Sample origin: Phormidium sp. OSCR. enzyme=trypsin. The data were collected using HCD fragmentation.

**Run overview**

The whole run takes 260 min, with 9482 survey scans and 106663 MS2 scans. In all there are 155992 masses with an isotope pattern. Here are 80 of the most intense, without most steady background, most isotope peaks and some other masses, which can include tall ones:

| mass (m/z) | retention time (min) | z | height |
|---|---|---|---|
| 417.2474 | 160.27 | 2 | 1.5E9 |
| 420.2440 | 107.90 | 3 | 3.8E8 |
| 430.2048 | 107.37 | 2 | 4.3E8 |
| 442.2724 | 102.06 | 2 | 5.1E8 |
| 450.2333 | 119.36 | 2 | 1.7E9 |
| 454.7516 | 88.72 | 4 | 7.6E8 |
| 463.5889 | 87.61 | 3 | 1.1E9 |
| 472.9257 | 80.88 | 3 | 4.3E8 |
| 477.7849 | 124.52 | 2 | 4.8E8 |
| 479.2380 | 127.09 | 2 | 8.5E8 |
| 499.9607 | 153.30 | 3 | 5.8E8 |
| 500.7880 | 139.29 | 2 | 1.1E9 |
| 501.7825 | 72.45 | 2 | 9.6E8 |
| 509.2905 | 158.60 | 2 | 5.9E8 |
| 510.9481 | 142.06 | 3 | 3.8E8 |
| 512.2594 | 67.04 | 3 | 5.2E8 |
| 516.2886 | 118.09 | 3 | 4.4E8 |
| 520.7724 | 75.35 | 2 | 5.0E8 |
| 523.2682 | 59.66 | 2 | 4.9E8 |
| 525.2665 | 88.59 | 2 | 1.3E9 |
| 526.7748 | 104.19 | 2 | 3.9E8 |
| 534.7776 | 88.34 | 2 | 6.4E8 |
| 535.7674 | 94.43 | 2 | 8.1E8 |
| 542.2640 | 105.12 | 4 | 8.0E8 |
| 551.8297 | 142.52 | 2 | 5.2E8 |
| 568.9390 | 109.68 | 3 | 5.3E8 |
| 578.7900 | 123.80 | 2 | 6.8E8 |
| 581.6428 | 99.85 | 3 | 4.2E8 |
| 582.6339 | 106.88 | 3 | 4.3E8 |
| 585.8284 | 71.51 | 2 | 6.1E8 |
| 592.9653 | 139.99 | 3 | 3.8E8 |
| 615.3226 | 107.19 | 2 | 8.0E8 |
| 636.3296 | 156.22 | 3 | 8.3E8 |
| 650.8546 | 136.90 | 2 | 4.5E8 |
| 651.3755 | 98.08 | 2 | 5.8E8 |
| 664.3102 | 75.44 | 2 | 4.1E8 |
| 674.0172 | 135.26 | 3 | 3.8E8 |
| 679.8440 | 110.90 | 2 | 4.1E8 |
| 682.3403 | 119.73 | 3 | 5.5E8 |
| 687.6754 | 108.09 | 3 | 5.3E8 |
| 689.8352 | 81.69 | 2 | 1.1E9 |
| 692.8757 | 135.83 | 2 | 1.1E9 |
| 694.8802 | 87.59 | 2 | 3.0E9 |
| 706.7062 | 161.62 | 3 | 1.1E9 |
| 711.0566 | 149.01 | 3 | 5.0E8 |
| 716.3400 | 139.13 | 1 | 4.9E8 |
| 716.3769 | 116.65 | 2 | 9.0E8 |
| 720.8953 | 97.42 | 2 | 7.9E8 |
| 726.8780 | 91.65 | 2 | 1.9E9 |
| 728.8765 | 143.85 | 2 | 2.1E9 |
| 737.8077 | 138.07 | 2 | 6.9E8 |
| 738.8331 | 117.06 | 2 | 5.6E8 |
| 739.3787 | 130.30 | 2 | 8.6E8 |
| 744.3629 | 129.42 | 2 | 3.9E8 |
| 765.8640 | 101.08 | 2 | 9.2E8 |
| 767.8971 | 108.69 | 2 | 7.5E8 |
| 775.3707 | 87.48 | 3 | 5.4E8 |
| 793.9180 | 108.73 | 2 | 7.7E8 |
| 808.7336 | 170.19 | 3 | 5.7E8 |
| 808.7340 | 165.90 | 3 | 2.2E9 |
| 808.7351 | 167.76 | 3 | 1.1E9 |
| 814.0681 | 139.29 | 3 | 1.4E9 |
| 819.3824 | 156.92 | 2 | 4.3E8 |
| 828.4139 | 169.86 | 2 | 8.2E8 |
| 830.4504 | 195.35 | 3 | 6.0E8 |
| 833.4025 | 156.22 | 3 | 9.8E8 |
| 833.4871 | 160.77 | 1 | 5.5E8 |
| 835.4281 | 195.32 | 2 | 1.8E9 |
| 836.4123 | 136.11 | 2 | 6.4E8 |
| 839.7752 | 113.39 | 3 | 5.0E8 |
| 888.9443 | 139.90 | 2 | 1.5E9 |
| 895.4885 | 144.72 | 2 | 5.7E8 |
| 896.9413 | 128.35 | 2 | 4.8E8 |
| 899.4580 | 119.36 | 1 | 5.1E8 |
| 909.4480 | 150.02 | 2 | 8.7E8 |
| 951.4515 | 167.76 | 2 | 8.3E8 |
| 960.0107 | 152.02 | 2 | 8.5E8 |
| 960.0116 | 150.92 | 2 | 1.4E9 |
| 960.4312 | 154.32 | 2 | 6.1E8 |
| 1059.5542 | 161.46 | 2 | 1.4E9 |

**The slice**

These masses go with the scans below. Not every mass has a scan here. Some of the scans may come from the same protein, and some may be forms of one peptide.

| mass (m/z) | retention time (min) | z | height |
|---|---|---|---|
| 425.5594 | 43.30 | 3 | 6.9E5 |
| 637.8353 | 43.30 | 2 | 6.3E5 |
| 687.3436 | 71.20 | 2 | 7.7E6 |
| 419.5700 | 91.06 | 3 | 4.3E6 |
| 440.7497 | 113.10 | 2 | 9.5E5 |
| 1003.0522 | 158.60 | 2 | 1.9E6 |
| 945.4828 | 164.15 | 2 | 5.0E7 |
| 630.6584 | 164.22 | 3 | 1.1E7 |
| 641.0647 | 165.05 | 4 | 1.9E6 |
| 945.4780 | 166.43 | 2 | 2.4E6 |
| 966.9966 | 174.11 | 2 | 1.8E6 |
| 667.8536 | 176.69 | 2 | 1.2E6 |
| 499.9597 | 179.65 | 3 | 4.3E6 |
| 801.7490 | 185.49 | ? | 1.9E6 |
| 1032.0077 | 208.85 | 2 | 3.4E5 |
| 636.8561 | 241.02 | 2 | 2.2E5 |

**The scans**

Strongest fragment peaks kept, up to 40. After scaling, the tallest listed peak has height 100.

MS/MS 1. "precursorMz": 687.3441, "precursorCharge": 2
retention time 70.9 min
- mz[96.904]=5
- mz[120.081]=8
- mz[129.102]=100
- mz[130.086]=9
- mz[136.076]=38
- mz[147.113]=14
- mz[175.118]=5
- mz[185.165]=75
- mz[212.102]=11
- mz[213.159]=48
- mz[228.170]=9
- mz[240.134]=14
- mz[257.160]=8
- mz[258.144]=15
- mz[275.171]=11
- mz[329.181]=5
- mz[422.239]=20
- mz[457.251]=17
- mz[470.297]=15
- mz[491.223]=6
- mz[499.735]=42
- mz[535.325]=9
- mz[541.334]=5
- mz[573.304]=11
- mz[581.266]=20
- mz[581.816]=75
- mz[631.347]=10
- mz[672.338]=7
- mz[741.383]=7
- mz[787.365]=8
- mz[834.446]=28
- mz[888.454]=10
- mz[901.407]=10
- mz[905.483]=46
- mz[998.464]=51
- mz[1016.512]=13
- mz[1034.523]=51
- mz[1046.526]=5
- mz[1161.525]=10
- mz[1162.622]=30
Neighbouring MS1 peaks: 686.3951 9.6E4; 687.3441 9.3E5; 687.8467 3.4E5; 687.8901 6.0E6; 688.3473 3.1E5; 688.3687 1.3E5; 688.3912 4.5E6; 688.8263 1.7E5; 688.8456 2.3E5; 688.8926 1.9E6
Proposed peptide: VLYPNDNTPQGR (confident)
Fragment annotation: 185.165: a2, 998.464: y9, 213.159: b2, 499.735: y9^2, 136.076: imm(Y), 581.266: y10^2, 457.251: y4, 901.407: y8, 1161.525: y10, 787.365: y7, 672.338: y6, 491.223: y9-NH3^2, 175.118: y1
Looks chimeric with: IVKEAGNQLFQK (2+, m/z 687.89): 147.113: y1, 275.171: y2, 422.239: y3, 470.297: b4, 535.325: y4, 541.334: b5, 834.446: y7, 905.483: y8, 1034.523: y9, 1162.622: y10

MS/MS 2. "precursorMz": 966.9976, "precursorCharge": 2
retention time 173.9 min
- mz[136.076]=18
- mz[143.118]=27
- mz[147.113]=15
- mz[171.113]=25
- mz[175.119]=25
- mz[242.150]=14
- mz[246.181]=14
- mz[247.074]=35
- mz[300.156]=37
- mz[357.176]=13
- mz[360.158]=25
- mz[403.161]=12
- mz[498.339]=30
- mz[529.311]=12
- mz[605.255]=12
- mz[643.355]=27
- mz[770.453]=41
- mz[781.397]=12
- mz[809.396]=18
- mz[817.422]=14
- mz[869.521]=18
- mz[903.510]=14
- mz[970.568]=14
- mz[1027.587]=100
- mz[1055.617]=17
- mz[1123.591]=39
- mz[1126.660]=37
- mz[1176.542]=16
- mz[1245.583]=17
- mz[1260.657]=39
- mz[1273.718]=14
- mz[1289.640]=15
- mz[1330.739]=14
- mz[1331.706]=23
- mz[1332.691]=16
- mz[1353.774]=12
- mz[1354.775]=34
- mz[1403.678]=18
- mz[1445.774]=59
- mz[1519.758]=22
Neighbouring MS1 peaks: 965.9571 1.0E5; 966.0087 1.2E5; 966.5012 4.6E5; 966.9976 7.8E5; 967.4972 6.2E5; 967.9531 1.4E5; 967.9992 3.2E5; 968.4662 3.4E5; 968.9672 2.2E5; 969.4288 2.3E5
Proposed peptide: none found

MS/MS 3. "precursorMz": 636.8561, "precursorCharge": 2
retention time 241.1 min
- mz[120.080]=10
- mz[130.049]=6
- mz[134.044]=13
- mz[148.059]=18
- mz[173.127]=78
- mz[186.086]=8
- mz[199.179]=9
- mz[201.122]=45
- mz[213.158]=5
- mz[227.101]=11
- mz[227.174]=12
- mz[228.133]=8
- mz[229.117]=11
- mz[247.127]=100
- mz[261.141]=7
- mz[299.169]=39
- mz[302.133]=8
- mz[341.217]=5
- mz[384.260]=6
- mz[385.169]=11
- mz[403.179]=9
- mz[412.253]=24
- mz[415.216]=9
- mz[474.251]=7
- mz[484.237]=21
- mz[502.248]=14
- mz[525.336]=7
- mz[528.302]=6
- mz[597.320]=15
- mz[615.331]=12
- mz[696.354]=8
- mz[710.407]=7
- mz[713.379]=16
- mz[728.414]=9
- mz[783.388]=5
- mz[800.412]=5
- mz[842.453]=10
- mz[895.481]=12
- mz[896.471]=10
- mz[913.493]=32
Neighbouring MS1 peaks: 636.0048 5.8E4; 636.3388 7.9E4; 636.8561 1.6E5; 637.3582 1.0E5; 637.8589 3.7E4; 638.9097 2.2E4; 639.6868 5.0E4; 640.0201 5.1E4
Proposed peptide: SLSDVLLNAILD (confident)
Fragment annotation: 247.127: y2, 173.127: a2, 201.122: b2, 299.169: internal LNA, 913.493: b9, 412.253: internal LLNA, 484.237: b5-H2O, 597.320: b6-H2O, 502.248: b5, 134.044: y1, 227.174: internal LL, 615.331: b6, 895.481: b9-H2O, 385.169: b4-H2O, 229.117: y2-H2O, 842.453: b8, 896.471: b9-NH3, 415.216: internal LSDV, 403.179: b4, 728.414: b7, 199.179: internal LL-CO, 302.133: internal SDV, 186.086: internal NA, 228.133: internal LN, 710.407: b7-H2O, 474.251: a5, 341.217: internal LLN, 213.158: internal VL

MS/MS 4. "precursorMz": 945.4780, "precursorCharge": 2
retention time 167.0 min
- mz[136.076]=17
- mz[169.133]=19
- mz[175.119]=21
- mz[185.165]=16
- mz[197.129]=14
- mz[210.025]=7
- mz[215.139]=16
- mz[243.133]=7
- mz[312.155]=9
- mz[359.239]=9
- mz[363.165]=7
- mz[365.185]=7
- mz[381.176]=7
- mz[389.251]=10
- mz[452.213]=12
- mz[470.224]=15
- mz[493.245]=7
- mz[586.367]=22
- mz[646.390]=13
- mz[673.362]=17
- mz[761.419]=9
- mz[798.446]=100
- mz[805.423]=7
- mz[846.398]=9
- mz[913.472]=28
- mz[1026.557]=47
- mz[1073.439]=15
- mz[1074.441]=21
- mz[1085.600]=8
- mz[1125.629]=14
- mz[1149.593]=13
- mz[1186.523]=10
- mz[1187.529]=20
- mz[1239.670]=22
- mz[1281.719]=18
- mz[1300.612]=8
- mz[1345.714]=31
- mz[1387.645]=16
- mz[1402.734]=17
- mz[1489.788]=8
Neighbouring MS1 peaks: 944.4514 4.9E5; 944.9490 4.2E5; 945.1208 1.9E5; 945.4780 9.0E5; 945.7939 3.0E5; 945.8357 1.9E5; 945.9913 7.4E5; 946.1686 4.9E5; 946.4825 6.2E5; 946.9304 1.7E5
Proposed peptide: EISSAYNVLDPDAGVALR (probable)
Fragment annotation: 798.446: y8, 1026.557: y10, 913.472: y9, 1239.670: y12, 586.367: y6, 175.119: y1, 1402.734: y13, 136.076: imm(Y), 215.139: a2, 470.224: b5-H2O, 1125.629: y11, 846.398: b8-H2O, 312.155: b3-H2O, 359.239: y3, 243.133: b2

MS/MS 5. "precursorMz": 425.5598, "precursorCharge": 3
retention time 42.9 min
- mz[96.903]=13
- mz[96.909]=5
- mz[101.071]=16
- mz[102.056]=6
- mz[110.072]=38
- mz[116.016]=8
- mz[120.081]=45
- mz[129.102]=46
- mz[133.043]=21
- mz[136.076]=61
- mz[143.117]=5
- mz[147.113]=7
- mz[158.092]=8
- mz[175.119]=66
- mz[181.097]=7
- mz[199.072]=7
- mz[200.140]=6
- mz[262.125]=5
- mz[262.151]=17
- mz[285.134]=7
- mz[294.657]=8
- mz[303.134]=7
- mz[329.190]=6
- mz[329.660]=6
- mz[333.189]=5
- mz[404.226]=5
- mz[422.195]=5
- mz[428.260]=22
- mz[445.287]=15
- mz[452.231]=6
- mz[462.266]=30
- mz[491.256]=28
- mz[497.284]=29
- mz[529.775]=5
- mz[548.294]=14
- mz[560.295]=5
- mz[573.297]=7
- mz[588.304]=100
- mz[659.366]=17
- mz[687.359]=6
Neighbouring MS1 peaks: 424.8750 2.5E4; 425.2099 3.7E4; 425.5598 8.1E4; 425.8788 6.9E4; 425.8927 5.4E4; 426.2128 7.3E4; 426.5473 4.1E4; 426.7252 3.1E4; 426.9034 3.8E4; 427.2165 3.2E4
Proposed peptide: RVTAC(cam)VPSQTR (confident)
Fragment annotation: 588.304: y5, 175.119: y1, 120.081: b2-NH3^2, 491.256: y4, 428.260: b4, 133.043: imm(C(cam)), 659.366: a6, 101.071: imm(Q), 294.657: y5^2, 158.092: y1-NH3, 687.359: b6, 404.226: y3

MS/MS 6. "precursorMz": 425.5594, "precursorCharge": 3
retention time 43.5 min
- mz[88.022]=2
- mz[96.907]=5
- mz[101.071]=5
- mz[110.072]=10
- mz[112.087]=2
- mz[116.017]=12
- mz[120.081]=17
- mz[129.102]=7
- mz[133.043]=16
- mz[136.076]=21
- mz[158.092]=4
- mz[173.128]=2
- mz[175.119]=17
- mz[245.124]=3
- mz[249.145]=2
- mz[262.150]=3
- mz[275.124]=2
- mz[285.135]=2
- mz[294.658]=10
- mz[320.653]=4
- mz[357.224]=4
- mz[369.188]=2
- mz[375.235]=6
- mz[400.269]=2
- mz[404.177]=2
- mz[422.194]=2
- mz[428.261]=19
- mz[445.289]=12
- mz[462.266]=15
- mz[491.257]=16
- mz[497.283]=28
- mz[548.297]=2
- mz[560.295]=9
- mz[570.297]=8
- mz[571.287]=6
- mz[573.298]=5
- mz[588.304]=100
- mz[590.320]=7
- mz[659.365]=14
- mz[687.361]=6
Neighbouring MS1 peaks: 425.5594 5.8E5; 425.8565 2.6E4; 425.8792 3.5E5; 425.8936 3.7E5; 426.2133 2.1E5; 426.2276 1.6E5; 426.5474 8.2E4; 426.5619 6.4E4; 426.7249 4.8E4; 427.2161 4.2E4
The same precursor as scan 5. Shared peaks include that scan's b4, b6, y1, y4, y5 and y5^2.
Proposed peptide: RVTAC(cam)VPSQTR (confident)
Fragment annotation: 588.304: y5, 428.261: b4, 175.119: y1, 120.081: b2-NH3^2, 491.257: y4, 133.043: imm(C(cam)), 659.365: a6, 294.658: y5^2, 570.297: y5-H2O, 571.287: y5-NH3, 687.361: b6, 101.071: imm(Q), 357.224: b3, 158.092: y1-NH3, 112.087: imm(R-NH3), 400.269: a4

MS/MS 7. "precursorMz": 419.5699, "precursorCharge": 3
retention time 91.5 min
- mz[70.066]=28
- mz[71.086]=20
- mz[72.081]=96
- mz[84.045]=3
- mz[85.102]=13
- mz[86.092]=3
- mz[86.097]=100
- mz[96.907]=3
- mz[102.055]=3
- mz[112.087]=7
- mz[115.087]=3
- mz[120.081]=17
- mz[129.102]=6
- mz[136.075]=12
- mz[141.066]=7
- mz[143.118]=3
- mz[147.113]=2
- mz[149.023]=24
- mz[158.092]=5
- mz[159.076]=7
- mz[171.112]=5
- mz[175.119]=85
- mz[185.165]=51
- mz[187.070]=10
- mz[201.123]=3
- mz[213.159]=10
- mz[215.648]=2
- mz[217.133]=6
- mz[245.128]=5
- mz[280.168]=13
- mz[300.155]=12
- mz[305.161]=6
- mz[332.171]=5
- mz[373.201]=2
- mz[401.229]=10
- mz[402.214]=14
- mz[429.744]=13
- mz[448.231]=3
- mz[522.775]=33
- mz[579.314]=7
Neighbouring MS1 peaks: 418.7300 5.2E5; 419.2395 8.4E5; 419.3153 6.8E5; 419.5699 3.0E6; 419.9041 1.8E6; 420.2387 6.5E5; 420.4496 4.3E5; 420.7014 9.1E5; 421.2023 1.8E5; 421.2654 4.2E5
Proposed peptide: VLGELADEVRR (confident)
Fragment annotation: 86.097: imm(L/I), 72.081: imm(V), 175.119: y1, 185.165: a2, 522.775: y9^2, 429.744: y7^2, 280.168: y4^2, 300.155: internal LGE, 187.070: internal GE, 213.159: b2, 159.076: internal GE-CO, 579.314: y10^2, 112.087: imm(R-NH3), 158.092: y1-NH3, 171.112: internal LG, 102.055: imm(E), 143.118: internal LG-CO, 84.045: imm(E-H2O), 373.201: y6^2, 215.648: y3^2

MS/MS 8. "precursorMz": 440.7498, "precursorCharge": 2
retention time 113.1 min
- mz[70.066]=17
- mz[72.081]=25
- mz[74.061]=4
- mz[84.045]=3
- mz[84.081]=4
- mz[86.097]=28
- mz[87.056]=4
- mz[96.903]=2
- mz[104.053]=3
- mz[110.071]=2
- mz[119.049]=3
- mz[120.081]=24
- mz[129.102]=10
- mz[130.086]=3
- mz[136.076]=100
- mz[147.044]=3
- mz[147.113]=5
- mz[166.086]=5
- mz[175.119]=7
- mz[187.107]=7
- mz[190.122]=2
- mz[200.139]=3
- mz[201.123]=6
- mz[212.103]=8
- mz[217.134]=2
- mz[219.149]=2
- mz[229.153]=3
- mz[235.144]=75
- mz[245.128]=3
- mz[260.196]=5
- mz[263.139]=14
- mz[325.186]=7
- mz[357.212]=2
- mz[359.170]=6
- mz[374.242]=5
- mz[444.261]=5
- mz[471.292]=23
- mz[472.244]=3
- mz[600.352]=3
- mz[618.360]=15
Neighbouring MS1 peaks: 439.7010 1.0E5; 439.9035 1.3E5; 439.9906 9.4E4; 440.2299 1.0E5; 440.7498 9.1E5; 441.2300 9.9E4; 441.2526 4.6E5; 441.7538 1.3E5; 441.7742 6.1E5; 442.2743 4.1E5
Proposed peptide: YVFPNIK (confident)
Source protein: Twitching motility protein (Osc7112_2458, K9VHB8, Phormidium nigroviride)
Fragment annotation: 136.076: imm(Y), 235.144: a2, 86.097: imm(L/I), 72.081: imm(V), 120.081: imm(F), 471.292: y4, 70.066: imm(P), 618.360: y5, 263.139: b2, 129.102: y1-H2O, 212.103: internal PN, 325.186: internal PNI, 359.170: internal FPN, 374.242: y3, 147.113: y1, 260.196: y2, 87.056: imm(N), 84.081: imm(K-NH3), 245.128: b2-H2O, 130.086: y1-NH3, 357.212: y3-NH3

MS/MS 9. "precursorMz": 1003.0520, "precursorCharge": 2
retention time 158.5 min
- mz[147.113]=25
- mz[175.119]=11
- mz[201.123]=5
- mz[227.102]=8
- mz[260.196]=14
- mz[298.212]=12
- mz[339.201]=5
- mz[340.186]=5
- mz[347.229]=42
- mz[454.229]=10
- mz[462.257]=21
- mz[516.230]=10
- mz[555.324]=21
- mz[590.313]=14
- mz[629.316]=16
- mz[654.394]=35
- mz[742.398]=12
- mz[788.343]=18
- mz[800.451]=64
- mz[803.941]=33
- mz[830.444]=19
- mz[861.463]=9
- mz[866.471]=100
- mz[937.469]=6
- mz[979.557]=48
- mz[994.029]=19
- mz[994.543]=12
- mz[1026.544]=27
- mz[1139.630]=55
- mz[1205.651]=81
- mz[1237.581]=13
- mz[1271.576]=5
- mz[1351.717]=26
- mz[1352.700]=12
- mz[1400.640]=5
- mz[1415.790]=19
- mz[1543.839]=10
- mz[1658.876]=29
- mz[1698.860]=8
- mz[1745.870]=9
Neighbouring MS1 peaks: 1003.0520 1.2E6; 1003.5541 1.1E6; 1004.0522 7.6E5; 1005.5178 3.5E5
Proposed peptide: unknown

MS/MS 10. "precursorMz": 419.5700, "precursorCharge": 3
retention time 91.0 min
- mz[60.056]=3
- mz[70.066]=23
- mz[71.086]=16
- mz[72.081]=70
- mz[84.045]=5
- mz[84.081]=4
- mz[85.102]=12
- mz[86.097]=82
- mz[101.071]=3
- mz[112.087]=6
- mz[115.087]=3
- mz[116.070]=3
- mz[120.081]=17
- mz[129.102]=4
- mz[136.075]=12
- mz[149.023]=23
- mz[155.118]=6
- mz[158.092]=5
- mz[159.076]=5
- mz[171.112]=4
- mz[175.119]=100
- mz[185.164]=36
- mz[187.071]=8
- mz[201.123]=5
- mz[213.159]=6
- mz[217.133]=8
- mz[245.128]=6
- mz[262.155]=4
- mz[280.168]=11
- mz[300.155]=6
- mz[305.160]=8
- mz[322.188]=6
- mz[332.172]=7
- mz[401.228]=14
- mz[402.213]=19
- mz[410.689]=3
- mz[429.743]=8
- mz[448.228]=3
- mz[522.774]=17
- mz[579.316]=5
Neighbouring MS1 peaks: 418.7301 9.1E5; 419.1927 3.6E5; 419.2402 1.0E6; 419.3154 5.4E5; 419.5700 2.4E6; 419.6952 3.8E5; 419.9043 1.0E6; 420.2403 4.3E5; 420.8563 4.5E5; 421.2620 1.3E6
The same precursor as scan 7. The peaks in common include scan 7's b2, y1, y4^2, y7^2, y9^2 and y10^2.
Proposed peptide: VLGELADEVRR (confident)
Fragment annotation: 175.119: y1, 86.097: imm(L/I), 72.081: imm(V), 185.164: a2, 522.774: y9^2, 280.168: y4^2, 429.743: y7^2, 187.071: internal GE, 300.155: internal LGE, 213.159: b2, 112.087: imm(R-NH3), 158.092: y1-NH3, 84.045: imm(E-H2O), 159.076: internal GE-CO, 579.316: y10^2, 171.112: internal LG

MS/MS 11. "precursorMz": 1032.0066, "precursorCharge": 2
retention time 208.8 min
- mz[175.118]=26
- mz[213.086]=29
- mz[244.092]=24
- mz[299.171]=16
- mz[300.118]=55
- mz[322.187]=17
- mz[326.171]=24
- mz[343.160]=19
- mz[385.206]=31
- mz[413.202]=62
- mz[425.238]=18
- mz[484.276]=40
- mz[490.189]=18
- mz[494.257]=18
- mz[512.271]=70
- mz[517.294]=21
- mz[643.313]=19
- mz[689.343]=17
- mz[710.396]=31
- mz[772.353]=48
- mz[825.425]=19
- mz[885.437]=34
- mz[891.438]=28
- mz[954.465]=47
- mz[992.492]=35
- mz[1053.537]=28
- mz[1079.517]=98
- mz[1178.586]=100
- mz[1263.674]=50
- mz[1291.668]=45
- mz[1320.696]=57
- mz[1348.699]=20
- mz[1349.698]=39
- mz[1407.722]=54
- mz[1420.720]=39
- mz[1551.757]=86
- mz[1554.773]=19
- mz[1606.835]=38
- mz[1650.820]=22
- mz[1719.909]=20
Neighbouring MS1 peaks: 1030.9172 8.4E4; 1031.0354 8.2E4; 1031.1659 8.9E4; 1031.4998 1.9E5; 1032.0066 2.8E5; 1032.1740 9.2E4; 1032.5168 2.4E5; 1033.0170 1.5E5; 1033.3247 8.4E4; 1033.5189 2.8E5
Proposed peptide: SPDLVMEIVSTTTGDELGAK (probable)
Fragment annotation: 1178.586: y12, 1079.517: y11, 1551.757: y15, 512.271: b5, 413.202: b4, 300.118: b3, 772.353: b7, 1291.668: y13, 484.276: a5, 1420.720: y14, 992.492: y10, 885.437: b8, 385.206: a4, 213.086: internal PD, 891.438: y9, 326.171: internal PDL, 1650.820: y16, 517.294: y5, 643.313: b6, 425.238: internal PDLV, 494.257: b5-H2O, 689.343: y7

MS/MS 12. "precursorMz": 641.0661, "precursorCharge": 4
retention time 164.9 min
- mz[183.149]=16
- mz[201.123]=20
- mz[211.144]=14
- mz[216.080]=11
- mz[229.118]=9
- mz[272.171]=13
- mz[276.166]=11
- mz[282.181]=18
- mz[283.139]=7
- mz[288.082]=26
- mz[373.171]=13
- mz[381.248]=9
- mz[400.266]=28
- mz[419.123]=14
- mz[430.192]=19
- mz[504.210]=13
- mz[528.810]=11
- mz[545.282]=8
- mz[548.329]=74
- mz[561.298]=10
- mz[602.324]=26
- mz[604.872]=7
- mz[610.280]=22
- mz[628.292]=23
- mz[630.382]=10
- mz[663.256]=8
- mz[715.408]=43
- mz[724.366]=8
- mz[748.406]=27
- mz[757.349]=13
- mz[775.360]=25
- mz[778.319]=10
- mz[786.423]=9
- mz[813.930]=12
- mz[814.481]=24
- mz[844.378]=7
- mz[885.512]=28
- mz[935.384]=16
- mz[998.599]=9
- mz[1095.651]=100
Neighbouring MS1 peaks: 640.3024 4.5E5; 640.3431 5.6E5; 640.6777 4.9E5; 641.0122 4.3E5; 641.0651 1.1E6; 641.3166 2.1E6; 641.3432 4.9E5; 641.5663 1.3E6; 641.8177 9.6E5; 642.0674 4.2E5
Proposed peptide: DGKEPTFC(cam)MGDDIPLAVLSDKPR (confident)
Fragment annotation: 1095.651: y10, 548.329: y10^2, 715.408: y6, 885.512: y8, 400.266: y3, 748.406: y14^2, 602.324: y5, 288.082: internal GDD, 775.360: b7, 814.481: y7, 628.292: b6, 610.280: b6-H2O, 201.123: internal LS, 430.192: b4, 282.181: internal PLA, 183.149: internal IP-CO, 935.384: b8, 211.144: internal IP, 419.123: internal MGDD, 757.349: b7-H2O, 272.171: y2, 813.930: y15^2, 381.248: internal PLAV, 998.599: y9, 229.118: internal DI, 604.872: y11^2, 283.139: b3-H2O

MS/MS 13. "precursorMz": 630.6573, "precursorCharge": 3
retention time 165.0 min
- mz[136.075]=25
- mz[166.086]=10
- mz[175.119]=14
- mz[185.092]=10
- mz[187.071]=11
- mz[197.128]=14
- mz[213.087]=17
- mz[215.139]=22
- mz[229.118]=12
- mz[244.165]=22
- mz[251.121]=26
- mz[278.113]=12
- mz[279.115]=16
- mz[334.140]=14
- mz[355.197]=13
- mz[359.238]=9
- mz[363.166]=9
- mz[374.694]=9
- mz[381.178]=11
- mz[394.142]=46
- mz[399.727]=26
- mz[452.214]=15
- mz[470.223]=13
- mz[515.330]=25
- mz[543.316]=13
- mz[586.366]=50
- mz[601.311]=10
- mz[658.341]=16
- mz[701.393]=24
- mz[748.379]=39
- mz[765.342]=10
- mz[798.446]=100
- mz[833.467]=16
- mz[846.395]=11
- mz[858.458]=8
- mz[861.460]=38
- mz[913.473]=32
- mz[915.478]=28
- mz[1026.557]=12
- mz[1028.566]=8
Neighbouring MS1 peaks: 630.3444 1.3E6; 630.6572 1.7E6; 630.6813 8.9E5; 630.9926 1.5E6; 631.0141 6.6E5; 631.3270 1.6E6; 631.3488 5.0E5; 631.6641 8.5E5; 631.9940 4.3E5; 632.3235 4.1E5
Same neutral mass as scan 4, at another charge, but 2 min earlier. Recurring here: that scan's y1, y3, y6, y8, y9 and y10.
Proposed peptide: EISSAYNVLDPDAGVALR (confident)
Fragment annotation: 798.446: y8, 586.366: y6, 913.473: y9, 399.727: y8^2, 515.330: y5, 136.075: imm(Y), 701.393: y7, 215.139: a2, 213.087: internal DP, 175.119: y1, 470.223: b5-H2O, 278.113: internal YN, 1026.557: y10, 229.118: internal LD, 187.071: internal DA, 846.395: b8-H2O, 765.342: b7, 185.092: internal DP-CO, 359.238: y3

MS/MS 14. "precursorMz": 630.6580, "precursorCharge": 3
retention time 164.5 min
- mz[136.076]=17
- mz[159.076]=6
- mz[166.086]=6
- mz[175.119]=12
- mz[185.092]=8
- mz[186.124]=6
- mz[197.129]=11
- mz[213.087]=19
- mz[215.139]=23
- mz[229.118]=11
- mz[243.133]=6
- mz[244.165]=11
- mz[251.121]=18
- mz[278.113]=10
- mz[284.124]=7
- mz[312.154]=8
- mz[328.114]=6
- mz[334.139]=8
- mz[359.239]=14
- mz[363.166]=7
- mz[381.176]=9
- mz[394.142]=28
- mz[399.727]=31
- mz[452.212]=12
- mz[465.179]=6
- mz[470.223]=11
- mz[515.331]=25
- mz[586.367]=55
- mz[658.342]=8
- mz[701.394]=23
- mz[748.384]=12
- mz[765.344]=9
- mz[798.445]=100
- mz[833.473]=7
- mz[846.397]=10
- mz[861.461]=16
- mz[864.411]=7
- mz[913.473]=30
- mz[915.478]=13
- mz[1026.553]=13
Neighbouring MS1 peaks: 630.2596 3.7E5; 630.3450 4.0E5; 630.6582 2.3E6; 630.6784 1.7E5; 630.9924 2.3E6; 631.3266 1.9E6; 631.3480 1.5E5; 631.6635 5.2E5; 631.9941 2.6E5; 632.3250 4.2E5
Same precursor as scan 13. Recurring here: that scan's y3, y5, y6, y7, y8, y8^2, y9 and y10.
Proposed peptide: EISSAYNVLDPDAGVALR (confident)
Fragment annotation: 798.445: y8, 586.367: y6, 399.727: y8^2, 913.473: y9, 515.331: y5, 215.139: a2, 701.394: y7, 213.087: internal DP, 136.076: imm(Y), 359.239: y3, 1026.553: y10, 175.119: y1, 470.223: b5-H2O, 229.118: internal LD, 846.397: b8-H2O, 278.113: internal YN, 765.344: b7, 185.092: internal DP-CO, 312.154: b3-H2O, 864.411: b8, 284.124: internal PDA, 159.076: internal SA, 243.133: b2, 328.114: internal DPD

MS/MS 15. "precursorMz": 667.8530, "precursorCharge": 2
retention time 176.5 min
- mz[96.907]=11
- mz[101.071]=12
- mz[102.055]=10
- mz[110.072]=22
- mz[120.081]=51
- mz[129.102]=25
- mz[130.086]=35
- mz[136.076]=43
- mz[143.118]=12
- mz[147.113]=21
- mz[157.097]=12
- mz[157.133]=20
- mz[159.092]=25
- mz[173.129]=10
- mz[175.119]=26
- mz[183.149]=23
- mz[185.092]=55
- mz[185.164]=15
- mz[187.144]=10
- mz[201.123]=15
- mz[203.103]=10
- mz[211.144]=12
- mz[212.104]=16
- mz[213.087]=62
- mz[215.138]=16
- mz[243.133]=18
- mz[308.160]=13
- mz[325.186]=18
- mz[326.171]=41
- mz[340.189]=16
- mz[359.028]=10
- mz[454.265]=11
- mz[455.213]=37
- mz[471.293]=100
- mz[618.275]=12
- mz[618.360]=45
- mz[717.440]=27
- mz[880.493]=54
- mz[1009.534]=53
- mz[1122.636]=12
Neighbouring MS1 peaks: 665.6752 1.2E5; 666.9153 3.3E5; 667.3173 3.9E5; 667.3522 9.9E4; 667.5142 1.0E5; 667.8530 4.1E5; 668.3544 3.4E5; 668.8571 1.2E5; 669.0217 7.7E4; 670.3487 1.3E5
Against scan 8, this peptide measures about 454.21 Da heavier. The peaks in common include scan 8's y1, y4 and y5.
Proposed peptide: DPIEYVFPNIK (confident)
Source protein: Twitching motility protein (Osc7112_2458, K9VHB8, Phormidium nigroviride)
Fragment annotation: 471.293: y4, 213.087: b2, 185.092: a2, 880.493: y7, 1009.534: y8, 120.081: imm(F), 618.360: y5, 136.076: imm(Y), 326.171: b3, 455.213: b4, 130.086: y1-NH3, 129.102: y1-H2O, 183.149: internal PI-CO, 147.113: y1, 243.133: internal IE, 325.186: internal PNI, 215.138: internal IE-CO, 212.104: internal PN, 340.189: internal PIE, 308.160: b3-H2O, 211.144: internal PI, 618.275: b5, 454.265: y4-NH3, 102.055: imm(E)

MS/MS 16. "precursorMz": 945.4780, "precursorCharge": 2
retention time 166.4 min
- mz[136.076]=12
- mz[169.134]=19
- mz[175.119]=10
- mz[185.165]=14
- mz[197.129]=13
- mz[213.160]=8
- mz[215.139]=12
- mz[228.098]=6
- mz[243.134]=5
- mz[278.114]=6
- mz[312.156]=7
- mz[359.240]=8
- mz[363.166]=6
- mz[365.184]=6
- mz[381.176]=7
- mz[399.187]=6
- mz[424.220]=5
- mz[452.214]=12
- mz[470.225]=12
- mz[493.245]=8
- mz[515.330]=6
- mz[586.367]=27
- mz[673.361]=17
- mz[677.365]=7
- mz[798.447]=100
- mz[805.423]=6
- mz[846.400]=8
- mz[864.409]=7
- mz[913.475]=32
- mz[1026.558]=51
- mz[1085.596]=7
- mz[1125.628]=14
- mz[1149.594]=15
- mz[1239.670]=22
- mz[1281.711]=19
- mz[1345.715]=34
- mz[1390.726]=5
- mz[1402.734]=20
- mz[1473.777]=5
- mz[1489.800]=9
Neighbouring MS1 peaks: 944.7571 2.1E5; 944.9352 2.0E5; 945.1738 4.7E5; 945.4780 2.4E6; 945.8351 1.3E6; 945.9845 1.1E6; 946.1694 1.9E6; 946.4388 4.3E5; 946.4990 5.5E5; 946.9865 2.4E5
The same precursor as scan 4. The peaks in common include that scan's y3, y6, y8, y9, y10, y11, y12 and y13.
Proposed peptide: EISSAYNVLDPDAGVALR (probable)
Fragment annotation: 798.447: y8, 1026.558: y10, 913.475: y9, 586.367: y6, 1239.670: y12, 1402.734: y13, 1125.628: y11, 185.165: internal VL-CO, 136.076: imm(Y), 215.139: a2, 470.225: b5-H2O, 175.119: y1, 359.240: y3, 846.400: b8-H2O, 213.160: internal VL, 312.156: b3-H2O, 864.409: b8, 278.114: internal YN, 515.330: y5, 399.187: b4-H2O, 243.134: b2, 1473.777: y14

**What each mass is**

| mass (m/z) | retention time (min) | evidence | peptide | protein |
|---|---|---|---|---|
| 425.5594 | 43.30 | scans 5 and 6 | RVTAC(cam)VPSQTR | - |
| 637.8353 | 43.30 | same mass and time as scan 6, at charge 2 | RVTAC(cam)VPSQTR | - |
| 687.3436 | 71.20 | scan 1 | VLYPNDNTPQGR | - |
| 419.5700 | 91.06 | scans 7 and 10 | VLGELADEVRR | - |
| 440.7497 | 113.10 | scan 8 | YVFPNIK | Twitching motility protein (K9VHB8) |
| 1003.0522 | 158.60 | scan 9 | unlabelled | - |
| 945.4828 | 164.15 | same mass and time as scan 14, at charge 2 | EISSAYNVLDPDAGVALR | - |
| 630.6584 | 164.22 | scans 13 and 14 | EISSAYNVLDPDAGVALR | - |
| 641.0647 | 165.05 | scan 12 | DGKEPTFC(cam)MGDDIPLAVLSDKPR | - |
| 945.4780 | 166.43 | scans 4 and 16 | EISSAYNVLDPDAGVALR | - |
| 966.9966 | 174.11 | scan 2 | unlabelled | - |
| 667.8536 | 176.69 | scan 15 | DPIEYVFPNIK | Twitching motility protein (K9VHB8) |
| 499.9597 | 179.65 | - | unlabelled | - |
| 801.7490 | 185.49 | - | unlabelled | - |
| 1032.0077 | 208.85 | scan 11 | SPDLVMEIVSTTTGDELGAK | - |
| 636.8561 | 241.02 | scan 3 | SLSDVLLNAILD | - |

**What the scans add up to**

- Scans 8 and 15: 2 peptides of Twitching motility protein (Osc7112_2458, K9VHB8, Phormidium nigroviride). These scans cover residues 164-174 of its 365 residues.